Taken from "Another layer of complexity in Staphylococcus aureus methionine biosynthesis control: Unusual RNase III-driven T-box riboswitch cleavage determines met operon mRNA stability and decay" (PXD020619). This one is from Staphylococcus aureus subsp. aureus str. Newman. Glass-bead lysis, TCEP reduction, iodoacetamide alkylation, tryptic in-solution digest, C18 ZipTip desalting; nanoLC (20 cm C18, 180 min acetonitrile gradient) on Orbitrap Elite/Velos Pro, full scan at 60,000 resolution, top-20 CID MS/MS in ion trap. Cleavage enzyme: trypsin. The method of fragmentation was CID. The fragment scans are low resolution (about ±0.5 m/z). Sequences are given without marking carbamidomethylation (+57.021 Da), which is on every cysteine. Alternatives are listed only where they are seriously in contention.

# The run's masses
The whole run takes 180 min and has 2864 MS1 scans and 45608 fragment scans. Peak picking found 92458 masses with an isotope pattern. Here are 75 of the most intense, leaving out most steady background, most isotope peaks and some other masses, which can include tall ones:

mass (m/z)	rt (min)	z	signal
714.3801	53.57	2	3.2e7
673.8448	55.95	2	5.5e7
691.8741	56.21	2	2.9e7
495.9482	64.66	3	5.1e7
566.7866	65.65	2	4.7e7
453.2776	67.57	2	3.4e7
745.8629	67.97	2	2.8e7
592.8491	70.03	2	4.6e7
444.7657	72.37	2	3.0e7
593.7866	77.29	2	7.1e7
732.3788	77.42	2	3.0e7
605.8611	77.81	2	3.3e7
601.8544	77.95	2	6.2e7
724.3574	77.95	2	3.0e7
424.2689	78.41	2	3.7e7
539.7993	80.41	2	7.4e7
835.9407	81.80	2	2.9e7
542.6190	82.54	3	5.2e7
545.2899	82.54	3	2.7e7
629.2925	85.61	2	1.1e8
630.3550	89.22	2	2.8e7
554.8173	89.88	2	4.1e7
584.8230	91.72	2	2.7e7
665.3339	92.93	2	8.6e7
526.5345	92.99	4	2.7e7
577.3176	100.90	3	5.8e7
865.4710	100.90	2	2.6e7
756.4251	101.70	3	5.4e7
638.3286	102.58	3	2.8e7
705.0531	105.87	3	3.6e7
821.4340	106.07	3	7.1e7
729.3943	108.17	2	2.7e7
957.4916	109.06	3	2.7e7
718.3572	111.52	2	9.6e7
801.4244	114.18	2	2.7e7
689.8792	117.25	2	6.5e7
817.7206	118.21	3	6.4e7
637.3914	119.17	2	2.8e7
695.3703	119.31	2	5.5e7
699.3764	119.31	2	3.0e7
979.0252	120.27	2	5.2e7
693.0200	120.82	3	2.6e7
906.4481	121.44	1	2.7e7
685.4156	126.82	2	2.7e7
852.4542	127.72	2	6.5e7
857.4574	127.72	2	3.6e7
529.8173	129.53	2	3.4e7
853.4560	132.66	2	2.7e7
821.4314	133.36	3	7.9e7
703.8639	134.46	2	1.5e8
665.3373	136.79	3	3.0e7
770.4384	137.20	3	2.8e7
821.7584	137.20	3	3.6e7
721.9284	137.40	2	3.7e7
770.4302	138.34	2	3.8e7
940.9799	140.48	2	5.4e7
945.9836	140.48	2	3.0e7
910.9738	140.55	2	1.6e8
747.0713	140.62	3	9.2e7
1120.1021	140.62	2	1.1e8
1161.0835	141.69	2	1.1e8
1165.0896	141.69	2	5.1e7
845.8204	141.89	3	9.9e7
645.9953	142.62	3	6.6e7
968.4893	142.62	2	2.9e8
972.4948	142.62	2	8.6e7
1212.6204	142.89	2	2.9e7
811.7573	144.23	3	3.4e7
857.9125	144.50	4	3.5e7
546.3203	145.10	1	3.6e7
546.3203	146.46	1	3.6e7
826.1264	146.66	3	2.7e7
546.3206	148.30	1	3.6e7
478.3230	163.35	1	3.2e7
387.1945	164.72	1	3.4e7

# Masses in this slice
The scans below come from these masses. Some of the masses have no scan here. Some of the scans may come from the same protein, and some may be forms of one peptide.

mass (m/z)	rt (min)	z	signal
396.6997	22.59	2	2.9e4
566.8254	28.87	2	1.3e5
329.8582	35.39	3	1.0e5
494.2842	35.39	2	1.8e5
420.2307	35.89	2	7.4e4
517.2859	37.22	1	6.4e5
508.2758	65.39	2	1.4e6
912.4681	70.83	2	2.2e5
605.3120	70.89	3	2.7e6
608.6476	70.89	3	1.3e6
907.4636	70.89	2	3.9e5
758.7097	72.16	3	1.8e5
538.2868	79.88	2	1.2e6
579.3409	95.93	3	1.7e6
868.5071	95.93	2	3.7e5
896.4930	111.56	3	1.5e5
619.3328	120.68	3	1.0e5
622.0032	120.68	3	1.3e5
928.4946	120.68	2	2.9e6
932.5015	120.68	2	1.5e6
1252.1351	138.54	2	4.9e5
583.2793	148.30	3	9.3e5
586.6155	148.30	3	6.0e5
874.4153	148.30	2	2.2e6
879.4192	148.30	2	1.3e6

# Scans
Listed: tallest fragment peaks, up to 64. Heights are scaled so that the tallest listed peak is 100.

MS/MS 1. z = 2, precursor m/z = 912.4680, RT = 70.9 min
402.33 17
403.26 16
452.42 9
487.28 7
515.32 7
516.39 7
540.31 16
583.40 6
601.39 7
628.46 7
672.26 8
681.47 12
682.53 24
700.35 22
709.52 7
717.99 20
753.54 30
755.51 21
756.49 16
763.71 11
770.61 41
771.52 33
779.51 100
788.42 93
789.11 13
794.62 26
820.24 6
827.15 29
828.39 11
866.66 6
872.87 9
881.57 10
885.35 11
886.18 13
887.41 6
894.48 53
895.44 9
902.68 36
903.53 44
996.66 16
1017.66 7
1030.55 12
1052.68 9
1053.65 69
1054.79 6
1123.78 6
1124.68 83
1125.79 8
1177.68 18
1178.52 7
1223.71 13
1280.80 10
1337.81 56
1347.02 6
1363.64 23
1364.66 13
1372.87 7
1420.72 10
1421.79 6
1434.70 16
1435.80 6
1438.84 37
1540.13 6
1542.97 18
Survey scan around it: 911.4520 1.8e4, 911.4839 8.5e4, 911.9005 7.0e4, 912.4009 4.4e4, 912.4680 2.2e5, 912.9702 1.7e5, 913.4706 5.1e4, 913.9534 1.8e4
Labelled peaks: 452.42 -> y4, 681.47 -> y6, 794.62 -> y7, 996.66 -> y9, 1053.65 -> y10, 1124.68 -> y11, 1223.71 -> y12, 1280.80 -> y13, 1337.81 -> y14, 1438.84 -> y15, 788.42 -> y16++, 487.28 -> b4, 601.39 -> b6, 700.35 -> b7, 1030.55 -> b11, 1372.87 -> b14, 1542.97 -> b16, 779.51 -> y16-H2O++, 583.40 -> b6-H2O, 682.53 -> b7-H2O, 753.54 -> b8-H2O, 903.53 -> parent-H2O++, 1054.79 -> y10 13C, 1125.79 -> y11 13C
Putative peptide: TFHTGGVAGSDITQGLPR[Label:13C(6)15N(4)] (confidence 99%)
Source protein: DNA-directed RNA polymerase subunit beta' (rpoC, P60284)

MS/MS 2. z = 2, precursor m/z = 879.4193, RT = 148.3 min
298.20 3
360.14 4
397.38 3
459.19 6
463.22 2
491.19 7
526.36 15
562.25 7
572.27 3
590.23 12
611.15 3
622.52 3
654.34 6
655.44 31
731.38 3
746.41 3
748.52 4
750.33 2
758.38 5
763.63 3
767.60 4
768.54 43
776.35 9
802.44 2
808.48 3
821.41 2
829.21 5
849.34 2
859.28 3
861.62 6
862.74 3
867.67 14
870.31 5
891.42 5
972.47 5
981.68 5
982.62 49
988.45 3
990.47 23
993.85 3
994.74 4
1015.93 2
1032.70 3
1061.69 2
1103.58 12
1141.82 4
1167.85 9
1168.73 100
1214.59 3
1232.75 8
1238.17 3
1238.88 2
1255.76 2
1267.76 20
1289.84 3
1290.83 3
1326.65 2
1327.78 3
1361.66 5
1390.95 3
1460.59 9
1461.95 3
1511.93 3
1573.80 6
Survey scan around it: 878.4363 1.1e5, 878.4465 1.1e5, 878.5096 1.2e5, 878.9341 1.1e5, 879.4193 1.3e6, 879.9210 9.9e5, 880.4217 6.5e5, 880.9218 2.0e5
Labelled peaks: 298.20 -> y2, 397.38 -> y3, 526.36 -> y4, 655.44 -> y5, 768.54 -> y6, 867.67 -> y7, 982.62 -> y8, 1168.73 -> y9, 1267.76 -> y10, 1511.93 -> y12, 491.19 -> b4, 590.23 -> b5, 776.35 -> b6, 891.42 -> b7, 990.47 -> b8, 1103.58 -> b9, 1232.75 -> b10, 1361.66 -> b11, 1460.59 -> b12, 1573.80 -> b13, 572.27 -> b5-H2O, 758.38 -> b6-H2O, 972.47 -> b8-H2O, 1214.59 -> b10-H2O, 463.22 -> a4, 562.25 -> a5
Putative peptide: MDDEVWDVLEEVIR[Label:13C(6)15N(4)] (confidence 99%)
Source protein: DNA-directed RNA polymerase subunit beta' (rpoC, P60284)

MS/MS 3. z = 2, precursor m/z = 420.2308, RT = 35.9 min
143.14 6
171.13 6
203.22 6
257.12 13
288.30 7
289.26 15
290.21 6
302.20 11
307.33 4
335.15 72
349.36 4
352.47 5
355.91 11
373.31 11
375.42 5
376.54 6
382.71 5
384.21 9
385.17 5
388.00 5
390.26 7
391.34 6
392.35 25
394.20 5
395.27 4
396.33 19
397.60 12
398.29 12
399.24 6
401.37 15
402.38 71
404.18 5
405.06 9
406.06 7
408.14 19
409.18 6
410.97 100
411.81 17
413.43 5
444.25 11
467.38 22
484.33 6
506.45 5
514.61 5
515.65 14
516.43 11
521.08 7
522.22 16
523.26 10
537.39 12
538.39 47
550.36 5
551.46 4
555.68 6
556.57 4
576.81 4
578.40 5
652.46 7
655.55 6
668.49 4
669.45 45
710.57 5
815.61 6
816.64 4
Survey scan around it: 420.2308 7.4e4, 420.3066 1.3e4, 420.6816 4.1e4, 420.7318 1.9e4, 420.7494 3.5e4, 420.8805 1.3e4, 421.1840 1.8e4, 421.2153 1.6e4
Labelled peaks: 396.33 -> y4, 467.38 -> y5, 538.39 -> y6, 669.45 -> y7, 335.15 -> y7++, 171.13 -> b2, 302.20 -> b3, 373.31 -> b4, 444.25 -> b5, 652.46 -> y7-NH3, 143.14 -> a2, 410.97 -> parent-H2O++
Putative peptide: GLMAAPSGK[Label:13C(6)15N(2)] (confidence 99%)
Source protein: DNA-directed RNA polymerase subunit beta' (rpoC, P60284)

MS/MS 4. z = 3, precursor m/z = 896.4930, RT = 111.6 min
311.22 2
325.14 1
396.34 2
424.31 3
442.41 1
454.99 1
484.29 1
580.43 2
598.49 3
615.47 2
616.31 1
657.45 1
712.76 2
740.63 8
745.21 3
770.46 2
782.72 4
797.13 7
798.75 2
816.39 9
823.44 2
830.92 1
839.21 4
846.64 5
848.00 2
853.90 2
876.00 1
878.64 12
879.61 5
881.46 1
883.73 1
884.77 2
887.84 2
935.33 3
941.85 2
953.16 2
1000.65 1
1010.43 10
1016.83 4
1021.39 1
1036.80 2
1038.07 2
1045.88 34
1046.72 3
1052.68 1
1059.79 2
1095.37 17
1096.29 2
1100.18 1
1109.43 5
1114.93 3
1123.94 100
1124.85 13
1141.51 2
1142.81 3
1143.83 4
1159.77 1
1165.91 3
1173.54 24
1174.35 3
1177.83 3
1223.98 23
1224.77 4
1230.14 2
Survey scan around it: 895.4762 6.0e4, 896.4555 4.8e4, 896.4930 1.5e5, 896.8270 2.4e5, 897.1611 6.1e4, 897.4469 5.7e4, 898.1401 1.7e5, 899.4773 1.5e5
Labelled peaks: 770.46 -> y6, 740.63 -> y12++, 797.13 -> y13++, 846.64 -> y14++, 1010.43 -> y17++, 1045.88 -> y18++, 1095.37 -> y19++, 1123.94 -> y20++, 1173.54 -> y21++, 782.72 -> y21+++, 1223.98 -> y22++, 816.39 -> y22+++, 598.49 -> b7, 839.21 -> b17++, 424.31 -> b5-H2O
Putative peptide: AGITVGVADIVVLPDKQQILDEHEK (confidence 99%)
Source protein: DNA-directed RNA polymerase subunit beta' (rpoC, P60284)

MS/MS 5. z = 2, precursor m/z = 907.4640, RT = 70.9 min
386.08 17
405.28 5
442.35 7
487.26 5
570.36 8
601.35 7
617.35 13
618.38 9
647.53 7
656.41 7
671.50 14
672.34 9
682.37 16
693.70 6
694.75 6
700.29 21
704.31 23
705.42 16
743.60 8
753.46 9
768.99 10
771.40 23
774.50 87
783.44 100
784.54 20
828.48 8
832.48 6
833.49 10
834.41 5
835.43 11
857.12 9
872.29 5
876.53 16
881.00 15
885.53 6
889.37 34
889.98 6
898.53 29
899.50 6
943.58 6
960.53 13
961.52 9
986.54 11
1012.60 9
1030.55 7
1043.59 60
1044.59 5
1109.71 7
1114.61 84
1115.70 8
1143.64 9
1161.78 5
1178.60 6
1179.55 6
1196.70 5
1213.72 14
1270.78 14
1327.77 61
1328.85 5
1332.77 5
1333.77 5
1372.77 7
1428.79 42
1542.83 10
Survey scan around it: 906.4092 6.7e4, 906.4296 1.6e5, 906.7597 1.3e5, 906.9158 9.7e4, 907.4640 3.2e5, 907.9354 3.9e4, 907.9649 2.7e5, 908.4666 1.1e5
Against scan 1, the neutral mass is about 10.01 Da lighter. Recurring here: that scan's b4, b6, b7, b11, b14 and b16. Shifted by that mass: that scan's y4 to 442.35, y6 to 671.50, y7 to 784.54, y9 to 986.54, y10 to 1043.59.
Labelled peaks: 442.35 -> y4, 570.36 -> y5, 671.50 -> y6, 784.54 -> y7, 899.50 -> y8, 986.54 -> y9, 1043.59 -> y10, 1114.61 -> y11, 1213.72 -> y12, 1270.78 -> y13, 1327.77 -> y14, 1428.79 -> y15, 783.44 -> y16++, 857.12 -> y17++, 487.26 -> b4, 601.35 -> b6, 700.29 -> b7, 771.40 -> b8, 828.48 -> b9, 1030.55 -> b11, 1143.64 -> b12, 1372.77 -> b14, 1542.83 -> b16, 1196.70 -> y12-NH3, 774.50 -> y16-H2O++, 682.37 -> b7-H2O, 753.46 -> b8-H2O, 898.53 -> parent-H2O++, 1044.59 -> y10 13C, 1115.70 -> y11 13C, 1328.85 -> y14 13C
Putative peptide: TFHTGGVAGSDITQGLPR (confidence 99%)
Source protein: DNA-directed RNA polymerase subunit beta' (rpoC, P60284)

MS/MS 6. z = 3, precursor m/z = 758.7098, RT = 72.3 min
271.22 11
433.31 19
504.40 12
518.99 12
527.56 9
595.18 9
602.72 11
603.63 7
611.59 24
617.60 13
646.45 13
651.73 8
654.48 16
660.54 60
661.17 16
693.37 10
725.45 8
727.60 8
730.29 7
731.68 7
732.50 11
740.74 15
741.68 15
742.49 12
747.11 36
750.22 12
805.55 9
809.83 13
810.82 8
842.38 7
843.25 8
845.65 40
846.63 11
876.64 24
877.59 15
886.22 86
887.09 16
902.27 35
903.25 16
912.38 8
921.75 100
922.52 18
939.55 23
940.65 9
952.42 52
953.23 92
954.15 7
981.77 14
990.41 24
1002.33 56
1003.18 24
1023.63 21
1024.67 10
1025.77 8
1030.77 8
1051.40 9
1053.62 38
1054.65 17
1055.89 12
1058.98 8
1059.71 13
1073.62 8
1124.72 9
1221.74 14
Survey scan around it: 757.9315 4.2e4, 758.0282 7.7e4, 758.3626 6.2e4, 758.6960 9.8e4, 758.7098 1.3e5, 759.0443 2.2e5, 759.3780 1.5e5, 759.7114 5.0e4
Labelled peaks: 646.45 -> y5, 876.64 -> y7, 1023.63 -> y8, 1124.72 -> y9, 1221.74 -> y10, 611.59 -> y10++, 725.45 -> y12++, 842.38 -> y14++, 886.22 -> y15++, 921.75 -> y16++, 660.54 -> y17+++, 433.31 -> b4, 504.40 -> b5, 939.55 -> b9, 1053.62 -> b10, 527.56 -> b10++, 912.38 -> y16-H2O++, 1030.77 -> y18-H2O++, 1058.98 -> y19-H2O++, 617.60 -> b12-H2O++, 741.68 -> b14-H2O++, 877.59 -> y7 13C, 940.65 -> b9 13C, 1024.67 -> y8 13C, 1054.65 -> b10 13C
Putative peptide: [Delta:H(2)C(2)]-IGVHASSFNNPTFTEEQNKK (confidence 80%) / something else (confidence 20%)
Source protein: DNA-directed RNA polymerase subunit beta' (rpoC, P60284), if the peptide is right

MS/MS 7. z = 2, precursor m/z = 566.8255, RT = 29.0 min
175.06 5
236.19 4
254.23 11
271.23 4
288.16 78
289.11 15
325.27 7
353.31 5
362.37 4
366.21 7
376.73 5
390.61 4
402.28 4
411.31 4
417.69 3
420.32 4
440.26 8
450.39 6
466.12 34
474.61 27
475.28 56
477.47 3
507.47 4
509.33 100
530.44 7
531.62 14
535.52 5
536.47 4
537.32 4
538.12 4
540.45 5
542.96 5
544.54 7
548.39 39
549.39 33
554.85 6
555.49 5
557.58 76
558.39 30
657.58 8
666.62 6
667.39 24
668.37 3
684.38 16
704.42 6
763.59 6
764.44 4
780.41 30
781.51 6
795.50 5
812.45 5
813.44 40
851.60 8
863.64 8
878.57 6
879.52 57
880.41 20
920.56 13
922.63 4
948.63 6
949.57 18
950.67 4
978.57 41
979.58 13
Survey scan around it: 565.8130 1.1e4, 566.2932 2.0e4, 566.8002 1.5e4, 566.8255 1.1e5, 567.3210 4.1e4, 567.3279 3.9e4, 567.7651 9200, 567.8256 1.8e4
Labelled peaks: 353.31 -> y3, 362.37 -> y6++, 509.33 -> y8++, 667.39 -> b5, 780.41 -> b6, 879.52 -> b7, 440.26 -> b7++, 978.57 -> b8, 236.19 -> y2-H2O, 254.23 -> y2 or a2, 557.58 -> parent-H2O++, 668.37 -> b5 13C, 781.51 -> b6 13C, 880.41 -> b7 13C, 979.58 -> b8 13C
Putative peptide: DR[Label:13C(6)15N(4)]QQEIVVK[Label:13C(6)15N(2)] (confidence 99%)
Source protein: DNA-directed RNA polymerase subunit beta' (rpoC, P60284)

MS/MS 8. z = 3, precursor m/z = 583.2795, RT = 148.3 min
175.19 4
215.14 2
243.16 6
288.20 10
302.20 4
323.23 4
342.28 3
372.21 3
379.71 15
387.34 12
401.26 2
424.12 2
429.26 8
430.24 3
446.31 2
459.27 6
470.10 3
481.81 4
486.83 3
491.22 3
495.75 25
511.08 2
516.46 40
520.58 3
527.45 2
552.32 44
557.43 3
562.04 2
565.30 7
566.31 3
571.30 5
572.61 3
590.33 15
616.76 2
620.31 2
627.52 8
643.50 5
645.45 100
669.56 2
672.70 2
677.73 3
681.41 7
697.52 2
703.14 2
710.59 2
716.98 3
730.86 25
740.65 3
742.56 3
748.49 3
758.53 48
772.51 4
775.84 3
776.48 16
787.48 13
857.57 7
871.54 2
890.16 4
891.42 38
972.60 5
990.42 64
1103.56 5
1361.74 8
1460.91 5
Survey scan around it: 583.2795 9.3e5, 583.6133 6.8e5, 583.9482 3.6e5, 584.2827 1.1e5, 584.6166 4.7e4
Relative to scan 2, the neutral mass is about 10.01 Da lighter. Recurring here: scan 2's b4, b5, b6, b7, b8, b9 and b11. Moved by the same mass: scan 2's y2 to 288.20, y3 to 387.34, y4 to 516.46, y5 to 645.45, y6 to 758.53.
Labelled peaks: 175.19 -> y1, 288.20 -> y2, 387.34 -> y3, 516.46 -> y4, 645.45 -> y5, 323.23 -> y5++, 758.53 -> y6, 857.57 -> y7, 429.26 -> y7++, 972.60 -> y8, 491.22 -> b4, 590.33 -> b5, 776.48 -> b6, 891.42 -> b7, 990.42 -> b8, 495.75 -> b8++, 1103.56 -> b9, 552.32 -> b9++, 616.76 -> b10++, 1361.74 -> b11, 681.41 -> b11++, 730.86 -> b12++, 787.48 -> b13++, 627.52 -> y5-H2O, 742.56 -> y12-H2O++, 379.71 -> y6++ or b6-H2O++
Putative peptide: MDDEVWDVLEEVIR (confidence 99%)
Source protein: DNA-directed RNA polymerase subunit beta' (rpoC, P60284)

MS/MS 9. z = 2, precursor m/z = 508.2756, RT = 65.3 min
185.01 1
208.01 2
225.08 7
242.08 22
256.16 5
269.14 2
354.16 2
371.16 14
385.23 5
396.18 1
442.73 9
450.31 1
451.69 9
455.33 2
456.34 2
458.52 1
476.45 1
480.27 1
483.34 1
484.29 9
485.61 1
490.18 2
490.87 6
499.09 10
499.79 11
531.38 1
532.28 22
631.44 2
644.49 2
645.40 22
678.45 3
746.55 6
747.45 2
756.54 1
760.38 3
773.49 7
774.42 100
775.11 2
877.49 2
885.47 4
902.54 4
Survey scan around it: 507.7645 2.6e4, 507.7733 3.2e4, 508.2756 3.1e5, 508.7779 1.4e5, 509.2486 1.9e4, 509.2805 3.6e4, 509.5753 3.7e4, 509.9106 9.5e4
Labelled peaks: 256.16 -> y2, 385.23 -> y3, 532.28 -> y4, 645.40 -> y5, 774.42 -> y6, 902.54 -> y7, 451.69 -> y7++, 242.08 -> b2, 371.16 -> b3, 484.29 -> b4, 631.44 -> b5, 760.38 -> b6, 885.47 -> y7-NH3, 442.73 -> y7-H2O++, 225.08 -> b2-NH3, 354.16 -> b3-NH3, 456.34 -> a4, 499.09 -> parent-H2O++
Putative peptide: IQEIFEAR[Label:13C(6)15N(4)] (confidence 99%)
Source protein: DNA-directed RNA polymerase subunit beta' (rpoC, P60284)

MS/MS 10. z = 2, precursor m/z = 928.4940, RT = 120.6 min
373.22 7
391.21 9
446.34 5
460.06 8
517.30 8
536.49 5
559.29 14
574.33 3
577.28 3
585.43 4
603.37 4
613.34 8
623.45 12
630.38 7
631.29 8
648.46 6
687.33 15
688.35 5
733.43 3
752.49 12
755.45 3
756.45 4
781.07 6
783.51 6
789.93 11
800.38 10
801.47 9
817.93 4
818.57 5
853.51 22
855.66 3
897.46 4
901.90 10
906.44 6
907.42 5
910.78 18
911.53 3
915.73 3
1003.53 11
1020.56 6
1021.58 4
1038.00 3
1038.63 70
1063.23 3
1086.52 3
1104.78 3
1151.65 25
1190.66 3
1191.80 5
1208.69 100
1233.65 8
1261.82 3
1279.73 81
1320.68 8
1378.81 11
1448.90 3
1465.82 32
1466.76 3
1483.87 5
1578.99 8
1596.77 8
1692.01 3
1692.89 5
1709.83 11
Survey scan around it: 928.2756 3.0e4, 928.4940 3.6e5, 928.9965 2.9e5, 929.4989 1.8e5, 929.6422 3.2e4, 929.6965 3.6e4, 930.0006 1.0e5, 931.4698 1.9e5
Labelled peaks: 536.49 -> y4, 623.45 -> y5, 752.49 -> y6, 853.51 -> y7, 1038.63 -> y9, 1151.65 -> y10, 1208.69 -> y11, 1279.73 -> y12, 1378.81 -> y13, 1465.82 -> y14, 733.43 -> y14++, 1578.99 -> y15, 789.93 -> y15++, 391.21 -> b3, 577.28 -> b5, 648.46 -> b6, 818.57 -> b8, 1003.53 -> b10, 1233.65 -> b12, 1320.68 -> b13, 1483.87 -> b14, 1596.77 -> b15, 1709.83 -> b16, 906.44 -> y8-H2O, 1020.56 -> y9-H2O, 1190.66 -> y11-H2O, 1261.82 -> y12-H2O, 1448.90 -> y14-NH3, 559.29 -> b5-H2O, 630.38 -> b6-H2O, 631.29 -> b6-NH3, 687.33 -> b7-H2O, 800.38 -> b8-H2O, 1086.52 -> b11-H2O, 1692.01 -> b16-H2O, 1692.89 -> b16-NH3
Putative peptide: NYLSVAGLNATESYLLK (confidence 99%)
Source protein: DNA-directed RNA polymerase subunit beta' (rpoC, P60284)

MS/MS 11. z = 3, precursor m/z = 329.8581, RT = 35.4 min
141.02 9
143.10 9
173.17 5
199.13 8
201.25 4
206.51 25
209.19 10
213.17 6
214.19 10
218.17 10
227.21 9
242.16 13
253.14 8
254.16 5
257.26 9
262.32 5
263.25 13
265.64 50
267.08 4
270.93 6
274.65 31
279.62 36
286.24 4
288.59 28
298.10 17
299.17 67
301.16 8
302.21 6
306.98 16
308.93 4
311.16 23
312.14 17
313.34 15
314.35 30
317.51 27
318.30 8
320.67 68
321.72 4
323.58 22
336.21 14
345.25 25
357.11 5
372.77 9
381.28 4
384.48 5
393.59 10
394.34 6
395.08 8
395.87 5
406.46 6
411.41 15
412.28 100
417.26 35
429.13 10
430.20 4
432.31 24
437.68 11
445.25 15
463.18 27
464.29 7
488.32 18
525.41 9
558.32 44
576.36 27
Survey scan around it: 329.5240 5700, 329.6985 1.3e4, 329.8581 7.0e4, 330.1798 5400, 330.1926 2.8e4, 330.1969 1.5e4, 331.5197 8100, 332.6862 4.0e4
Labelled peaks: 299.17 -> y2, 412.28 -> y3, 525.41 -> y4, 263.25 -> y4++, 267.08 -> b2, 463.18 -> b4, 576.36 -> b5, 288.59 -> b5++, 345.25 -> b6++, 336.21 -> a3 or b6-H2O++, 464.29 -> b4 13C
Putative peptide: EHPVLLNR[Label:13C(6)15N(4)] (confidence 95%)
Source protein: DNA-directed RNA polymerase subunit beta' (rpoC, P60284)

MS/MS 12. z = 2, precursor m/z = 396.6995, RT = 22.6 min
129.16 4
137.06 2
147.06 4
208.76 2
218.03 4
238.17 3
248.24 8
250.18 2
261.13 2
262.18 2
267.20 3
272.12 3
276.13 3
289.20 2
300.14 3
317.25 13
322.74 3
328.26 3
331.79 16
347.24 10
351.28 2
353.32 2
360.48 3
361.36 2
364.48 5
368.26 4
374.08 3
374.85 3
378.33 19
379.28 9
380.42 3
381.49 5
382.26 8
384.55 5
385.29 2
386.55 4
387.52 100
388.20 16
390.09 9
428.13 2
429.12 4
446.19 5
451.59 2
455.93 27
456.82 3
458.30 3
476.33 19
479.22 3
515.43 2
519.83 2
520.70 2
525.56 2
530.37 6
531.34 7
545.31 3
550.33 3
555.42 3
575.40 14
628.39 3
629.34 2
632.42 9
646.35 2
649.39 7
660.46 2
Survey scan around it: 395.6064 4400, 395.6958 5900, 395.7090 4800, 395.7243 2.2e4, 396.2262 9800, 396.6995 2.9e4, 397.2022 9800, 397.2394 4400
Labelled peaks: 248.24 -> y2, 347.24 -> y3, 476.33 -> y4, 575.40 -> y5, 632.42 -> y6, 218.03 -> b2, 317.25 -> b3, 446.19 -> b4, 545.31 -> b5, 646.35 -> b6, 129.16 -> y1-H2O, 458.30 -> y4-H2O, 628.39 -> b6-H2O, 289.20 -> a3, 387.52 -> parent-H2O++
Putative peptide: CGVEVTK (confidence 99%)
Source protein: DNA-directed RNA polymerase subunit beta' (rpoC, P60284)

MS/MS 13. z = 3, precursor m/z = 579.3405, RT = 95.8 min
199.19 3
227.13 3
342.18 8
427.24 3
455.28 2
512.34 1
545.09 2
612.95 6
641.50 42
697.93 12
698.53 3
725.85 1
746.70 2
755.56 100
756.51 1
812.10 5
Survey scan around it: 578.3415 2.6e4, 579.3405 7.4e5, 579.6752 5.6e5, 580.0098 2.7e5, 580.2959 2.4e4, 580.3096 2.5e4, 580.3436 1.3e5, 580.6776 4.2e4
Labelled peaks: 612.95 -> y11++, 641.50 -> y12++, 697.93 -> y13++, 755.56 -> y14++, 812.10 -> y15++, 227.13 -> b2, 342.18 -> b3, 455.28 -> b4, 512.34 -> b5, 199.19 -> a2, 427.24 -> a4
Putative peptide: LLDLGAPGIIVQNEKR (confidence 90%)
Source protein: DNA-directed RNA polymerase subunit beta' (rpoC, P60284)

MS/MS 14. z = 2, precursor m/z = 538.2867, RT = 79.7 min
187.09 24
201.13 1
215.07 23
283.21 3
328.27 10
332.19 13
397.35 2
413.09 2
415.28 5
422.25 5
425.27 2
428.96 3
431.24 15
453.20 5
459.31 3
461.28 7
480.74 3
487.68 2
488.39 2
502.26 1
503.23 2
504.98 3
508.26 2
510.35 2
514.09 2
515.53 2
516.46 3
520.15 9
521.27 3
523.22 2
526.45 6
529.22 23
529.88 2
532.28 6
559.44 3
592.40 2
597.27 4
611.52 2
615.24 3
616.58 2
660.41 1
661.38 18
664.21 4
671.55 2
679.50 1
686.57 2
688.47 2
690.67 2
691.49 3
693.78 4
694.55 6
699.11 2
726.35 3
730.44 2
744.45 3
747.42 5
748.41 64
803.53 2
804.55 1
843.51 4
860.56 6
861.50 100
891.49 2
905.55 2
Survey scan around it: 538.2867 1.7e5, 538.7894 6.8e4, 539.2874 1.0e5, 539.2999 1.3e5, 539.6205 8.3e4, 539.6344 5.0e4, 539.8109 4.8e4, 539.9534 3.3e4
Labelled peaks: 332.19 -> y2, 461.28 -> y3, 532.28 -> y4, 661.38 -> y5, 748.41 -> y6, 861.50 -> y7, 431.24 -> y7++, 215.07 -> b2, 328.27 -> b3, 415.28 -> b4, 615.24 -> b6, 744.45 -> b7, 843.51 -> y7-H2O, 397.35 -> b4-H2O, 526.45 -> b5-H2O, 597.27 -> b6-H2O, 726.35 -> b7-H2O, 187.09 -> a2, 529.22 -> parent-H2O++
Putative peptide: TLLSEAEFR[Label:13C(6)15N(4)] (confidence 99%)
Source protein: DNA-directed RNA polymerase subunit beta' (rpoC, P60284)

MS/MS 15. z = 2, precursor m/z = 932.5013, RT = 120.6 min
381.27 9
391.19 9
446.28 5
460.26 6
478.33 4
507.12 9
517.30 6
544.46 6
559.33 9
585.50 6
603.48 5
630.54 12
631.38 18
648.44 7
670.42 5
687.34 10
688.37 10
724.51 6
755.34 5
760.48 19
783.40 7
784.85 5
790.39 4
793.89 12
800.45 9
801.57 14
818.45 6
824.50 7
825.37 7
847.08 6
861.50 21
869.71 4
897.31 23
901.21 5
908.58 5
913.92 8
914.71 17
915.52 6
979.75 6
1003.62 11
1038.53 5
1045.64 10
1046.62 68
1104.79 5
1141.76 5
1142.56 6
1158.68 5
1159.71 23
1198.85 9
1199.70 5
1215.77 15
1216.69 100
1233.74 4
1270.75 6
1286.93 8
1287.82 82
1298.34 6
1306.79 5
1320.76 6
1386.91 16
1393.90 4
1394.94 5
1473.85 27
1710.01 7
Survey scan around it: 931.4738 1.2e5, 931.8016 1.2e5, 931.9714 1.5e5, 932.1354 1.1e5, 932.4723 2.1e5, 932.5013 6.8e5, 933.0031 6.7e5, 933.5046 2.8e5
Compared with scan 10, this peptide measures about 8.01 Da heavier. Shared peaks include that scan's b3, b6, b8, b10, b12, b13 and b16. Shifted by that mass: scan 10's y4 to 544.46, y6 to 760.48, y7 to 861.50, y9 to 1046.62, y10 to 1159.71.
Labelled peaks: 381.27 -> y3, 544.46 -> y4, 760.48 -> y6, 861.50 -> y7, 1046.62 -> y9, 1159.71 -> y10, 1216.69 -> y11, 1287.82 -> y12, 1386.91 -> y13, 1473.85 -> y14, 793.89 -> y15++, 391.19 -> b3, 478.33 -> b4, 648.44 -> b6, 818.45 -> b8, 1003.62 -> b10, 1233.74 -> b12, 1320.76 -> b13, 1710.01 -> b16, 1141.76 -> y10-H2O, 1142.56 -> y10-NH3, 1270.75 -> y12-NH3, 460.26 -> b4-H2O, 559.33 -> b5-H2O, 687.34 -> b7-H2O, 800.45 -> b8-H2O, 801.57 -> b8-NH3, 1215.77 -> b12-H2O, 631.38 -> b6-NH3 or y5
Putative peptide: NYLSVAGLNATESYLLK[Label:13C(6)15N(2)] (confidence 99%)
Source protein: DNA-directed RNA polymerase subunit beta' (rpoC, P60284)

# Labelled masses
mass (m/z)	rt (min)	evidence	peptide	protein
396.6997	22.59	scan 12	CGVEVTK	rpoC
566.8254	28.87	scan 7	DR[Label:13C(6)15N(4)]QQEIVVK[Label:13C(6)15N(2)]	rpoC
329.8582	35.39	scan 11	EHPVLLNR[Label:13C(6)15N(4)]	rpoC
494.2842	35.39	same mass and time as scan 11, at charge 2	EHPVLLNR[Label:13C(6)15N(4)]	rpoC
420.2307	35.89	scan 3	GLMAAPSGK[Label:13C(6)15N(2)]	rpoC
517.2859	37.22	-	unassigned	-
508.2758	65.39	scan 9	IQEIFEAR[Label:13C(6)15N(4)]	rpoC
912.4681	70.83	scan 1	TFHTGGVAGSDITQGLPR[Label:13C(6)15N(4)]	rpoC
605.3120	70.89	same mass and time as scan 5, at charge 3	TFHTGGVAGSDITQGLPR	rpoC
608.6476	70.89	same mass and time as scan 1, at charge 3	TFHTGGVAGSDITQGLPR[Label:13C(6)15N(4)]	rpoC
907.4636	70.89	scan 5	TFHTGGVAGSDITQGLPR	rpoC
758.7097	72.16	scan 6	[Delta:H(2)C(2)]-IGVHASSFNNPTFTEEQNKK (uncertain)	rpoC, if the peptide is right
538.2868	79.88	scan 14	TLLSEAEFR[Label:13C(6)15N(4)]	rpoC
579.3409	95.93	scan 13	LLDLGAPGIIVQNEKR	rpoC
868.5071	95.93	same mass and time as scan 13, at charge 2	LLDLGAPGIIVQNEKR	rpoC
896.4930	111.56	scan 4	AGITVGVADIVVLPDKQQILDEHEK	rpoC
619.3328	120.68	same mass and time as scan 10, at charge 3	NYLSVAGLNATESYLLK	rpoC
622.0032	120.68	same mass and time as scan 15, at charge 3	NYLSVAGLNATESYLLK[Label:13C(6)15N(2)]	rpoC
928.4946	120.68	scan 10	NYLSVAGLNATESYLLK	rpoC
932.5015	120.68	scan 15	NYLSVAGLNATESYLLK[Label:13C(6)15N(2)]	rpoC
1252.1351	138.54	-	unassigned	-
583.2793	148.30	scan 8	MDDEVWDVLEEVIR	rpoC
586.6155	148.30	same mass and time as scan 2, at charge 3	MDDEVWDVLEEVIR[Label:13C(6)15N(4)]	rpoC
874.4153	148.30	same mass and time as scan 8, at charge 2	MDDEVWDVLEEVIR	rpoC
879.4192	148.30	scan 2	MDDEVWDVLEEVIR[Label:13C(6)15N(4)]	rpoC

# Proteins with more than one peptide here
- Scans 1, 2, 3, 4, 5, 7, 8, 9, 10, 11, 12, 13, 14 and 15: 11 peptides of DNA-directed RNA polymerase subunit beta' (rpoC, P60284). These scans cover residues 78-84, 148-156, 271-286, 393-414, 658-682, 753-761, 942-967, 990-998 and 1037-1053 of its 1207 residues. Scan 6 may belong here too.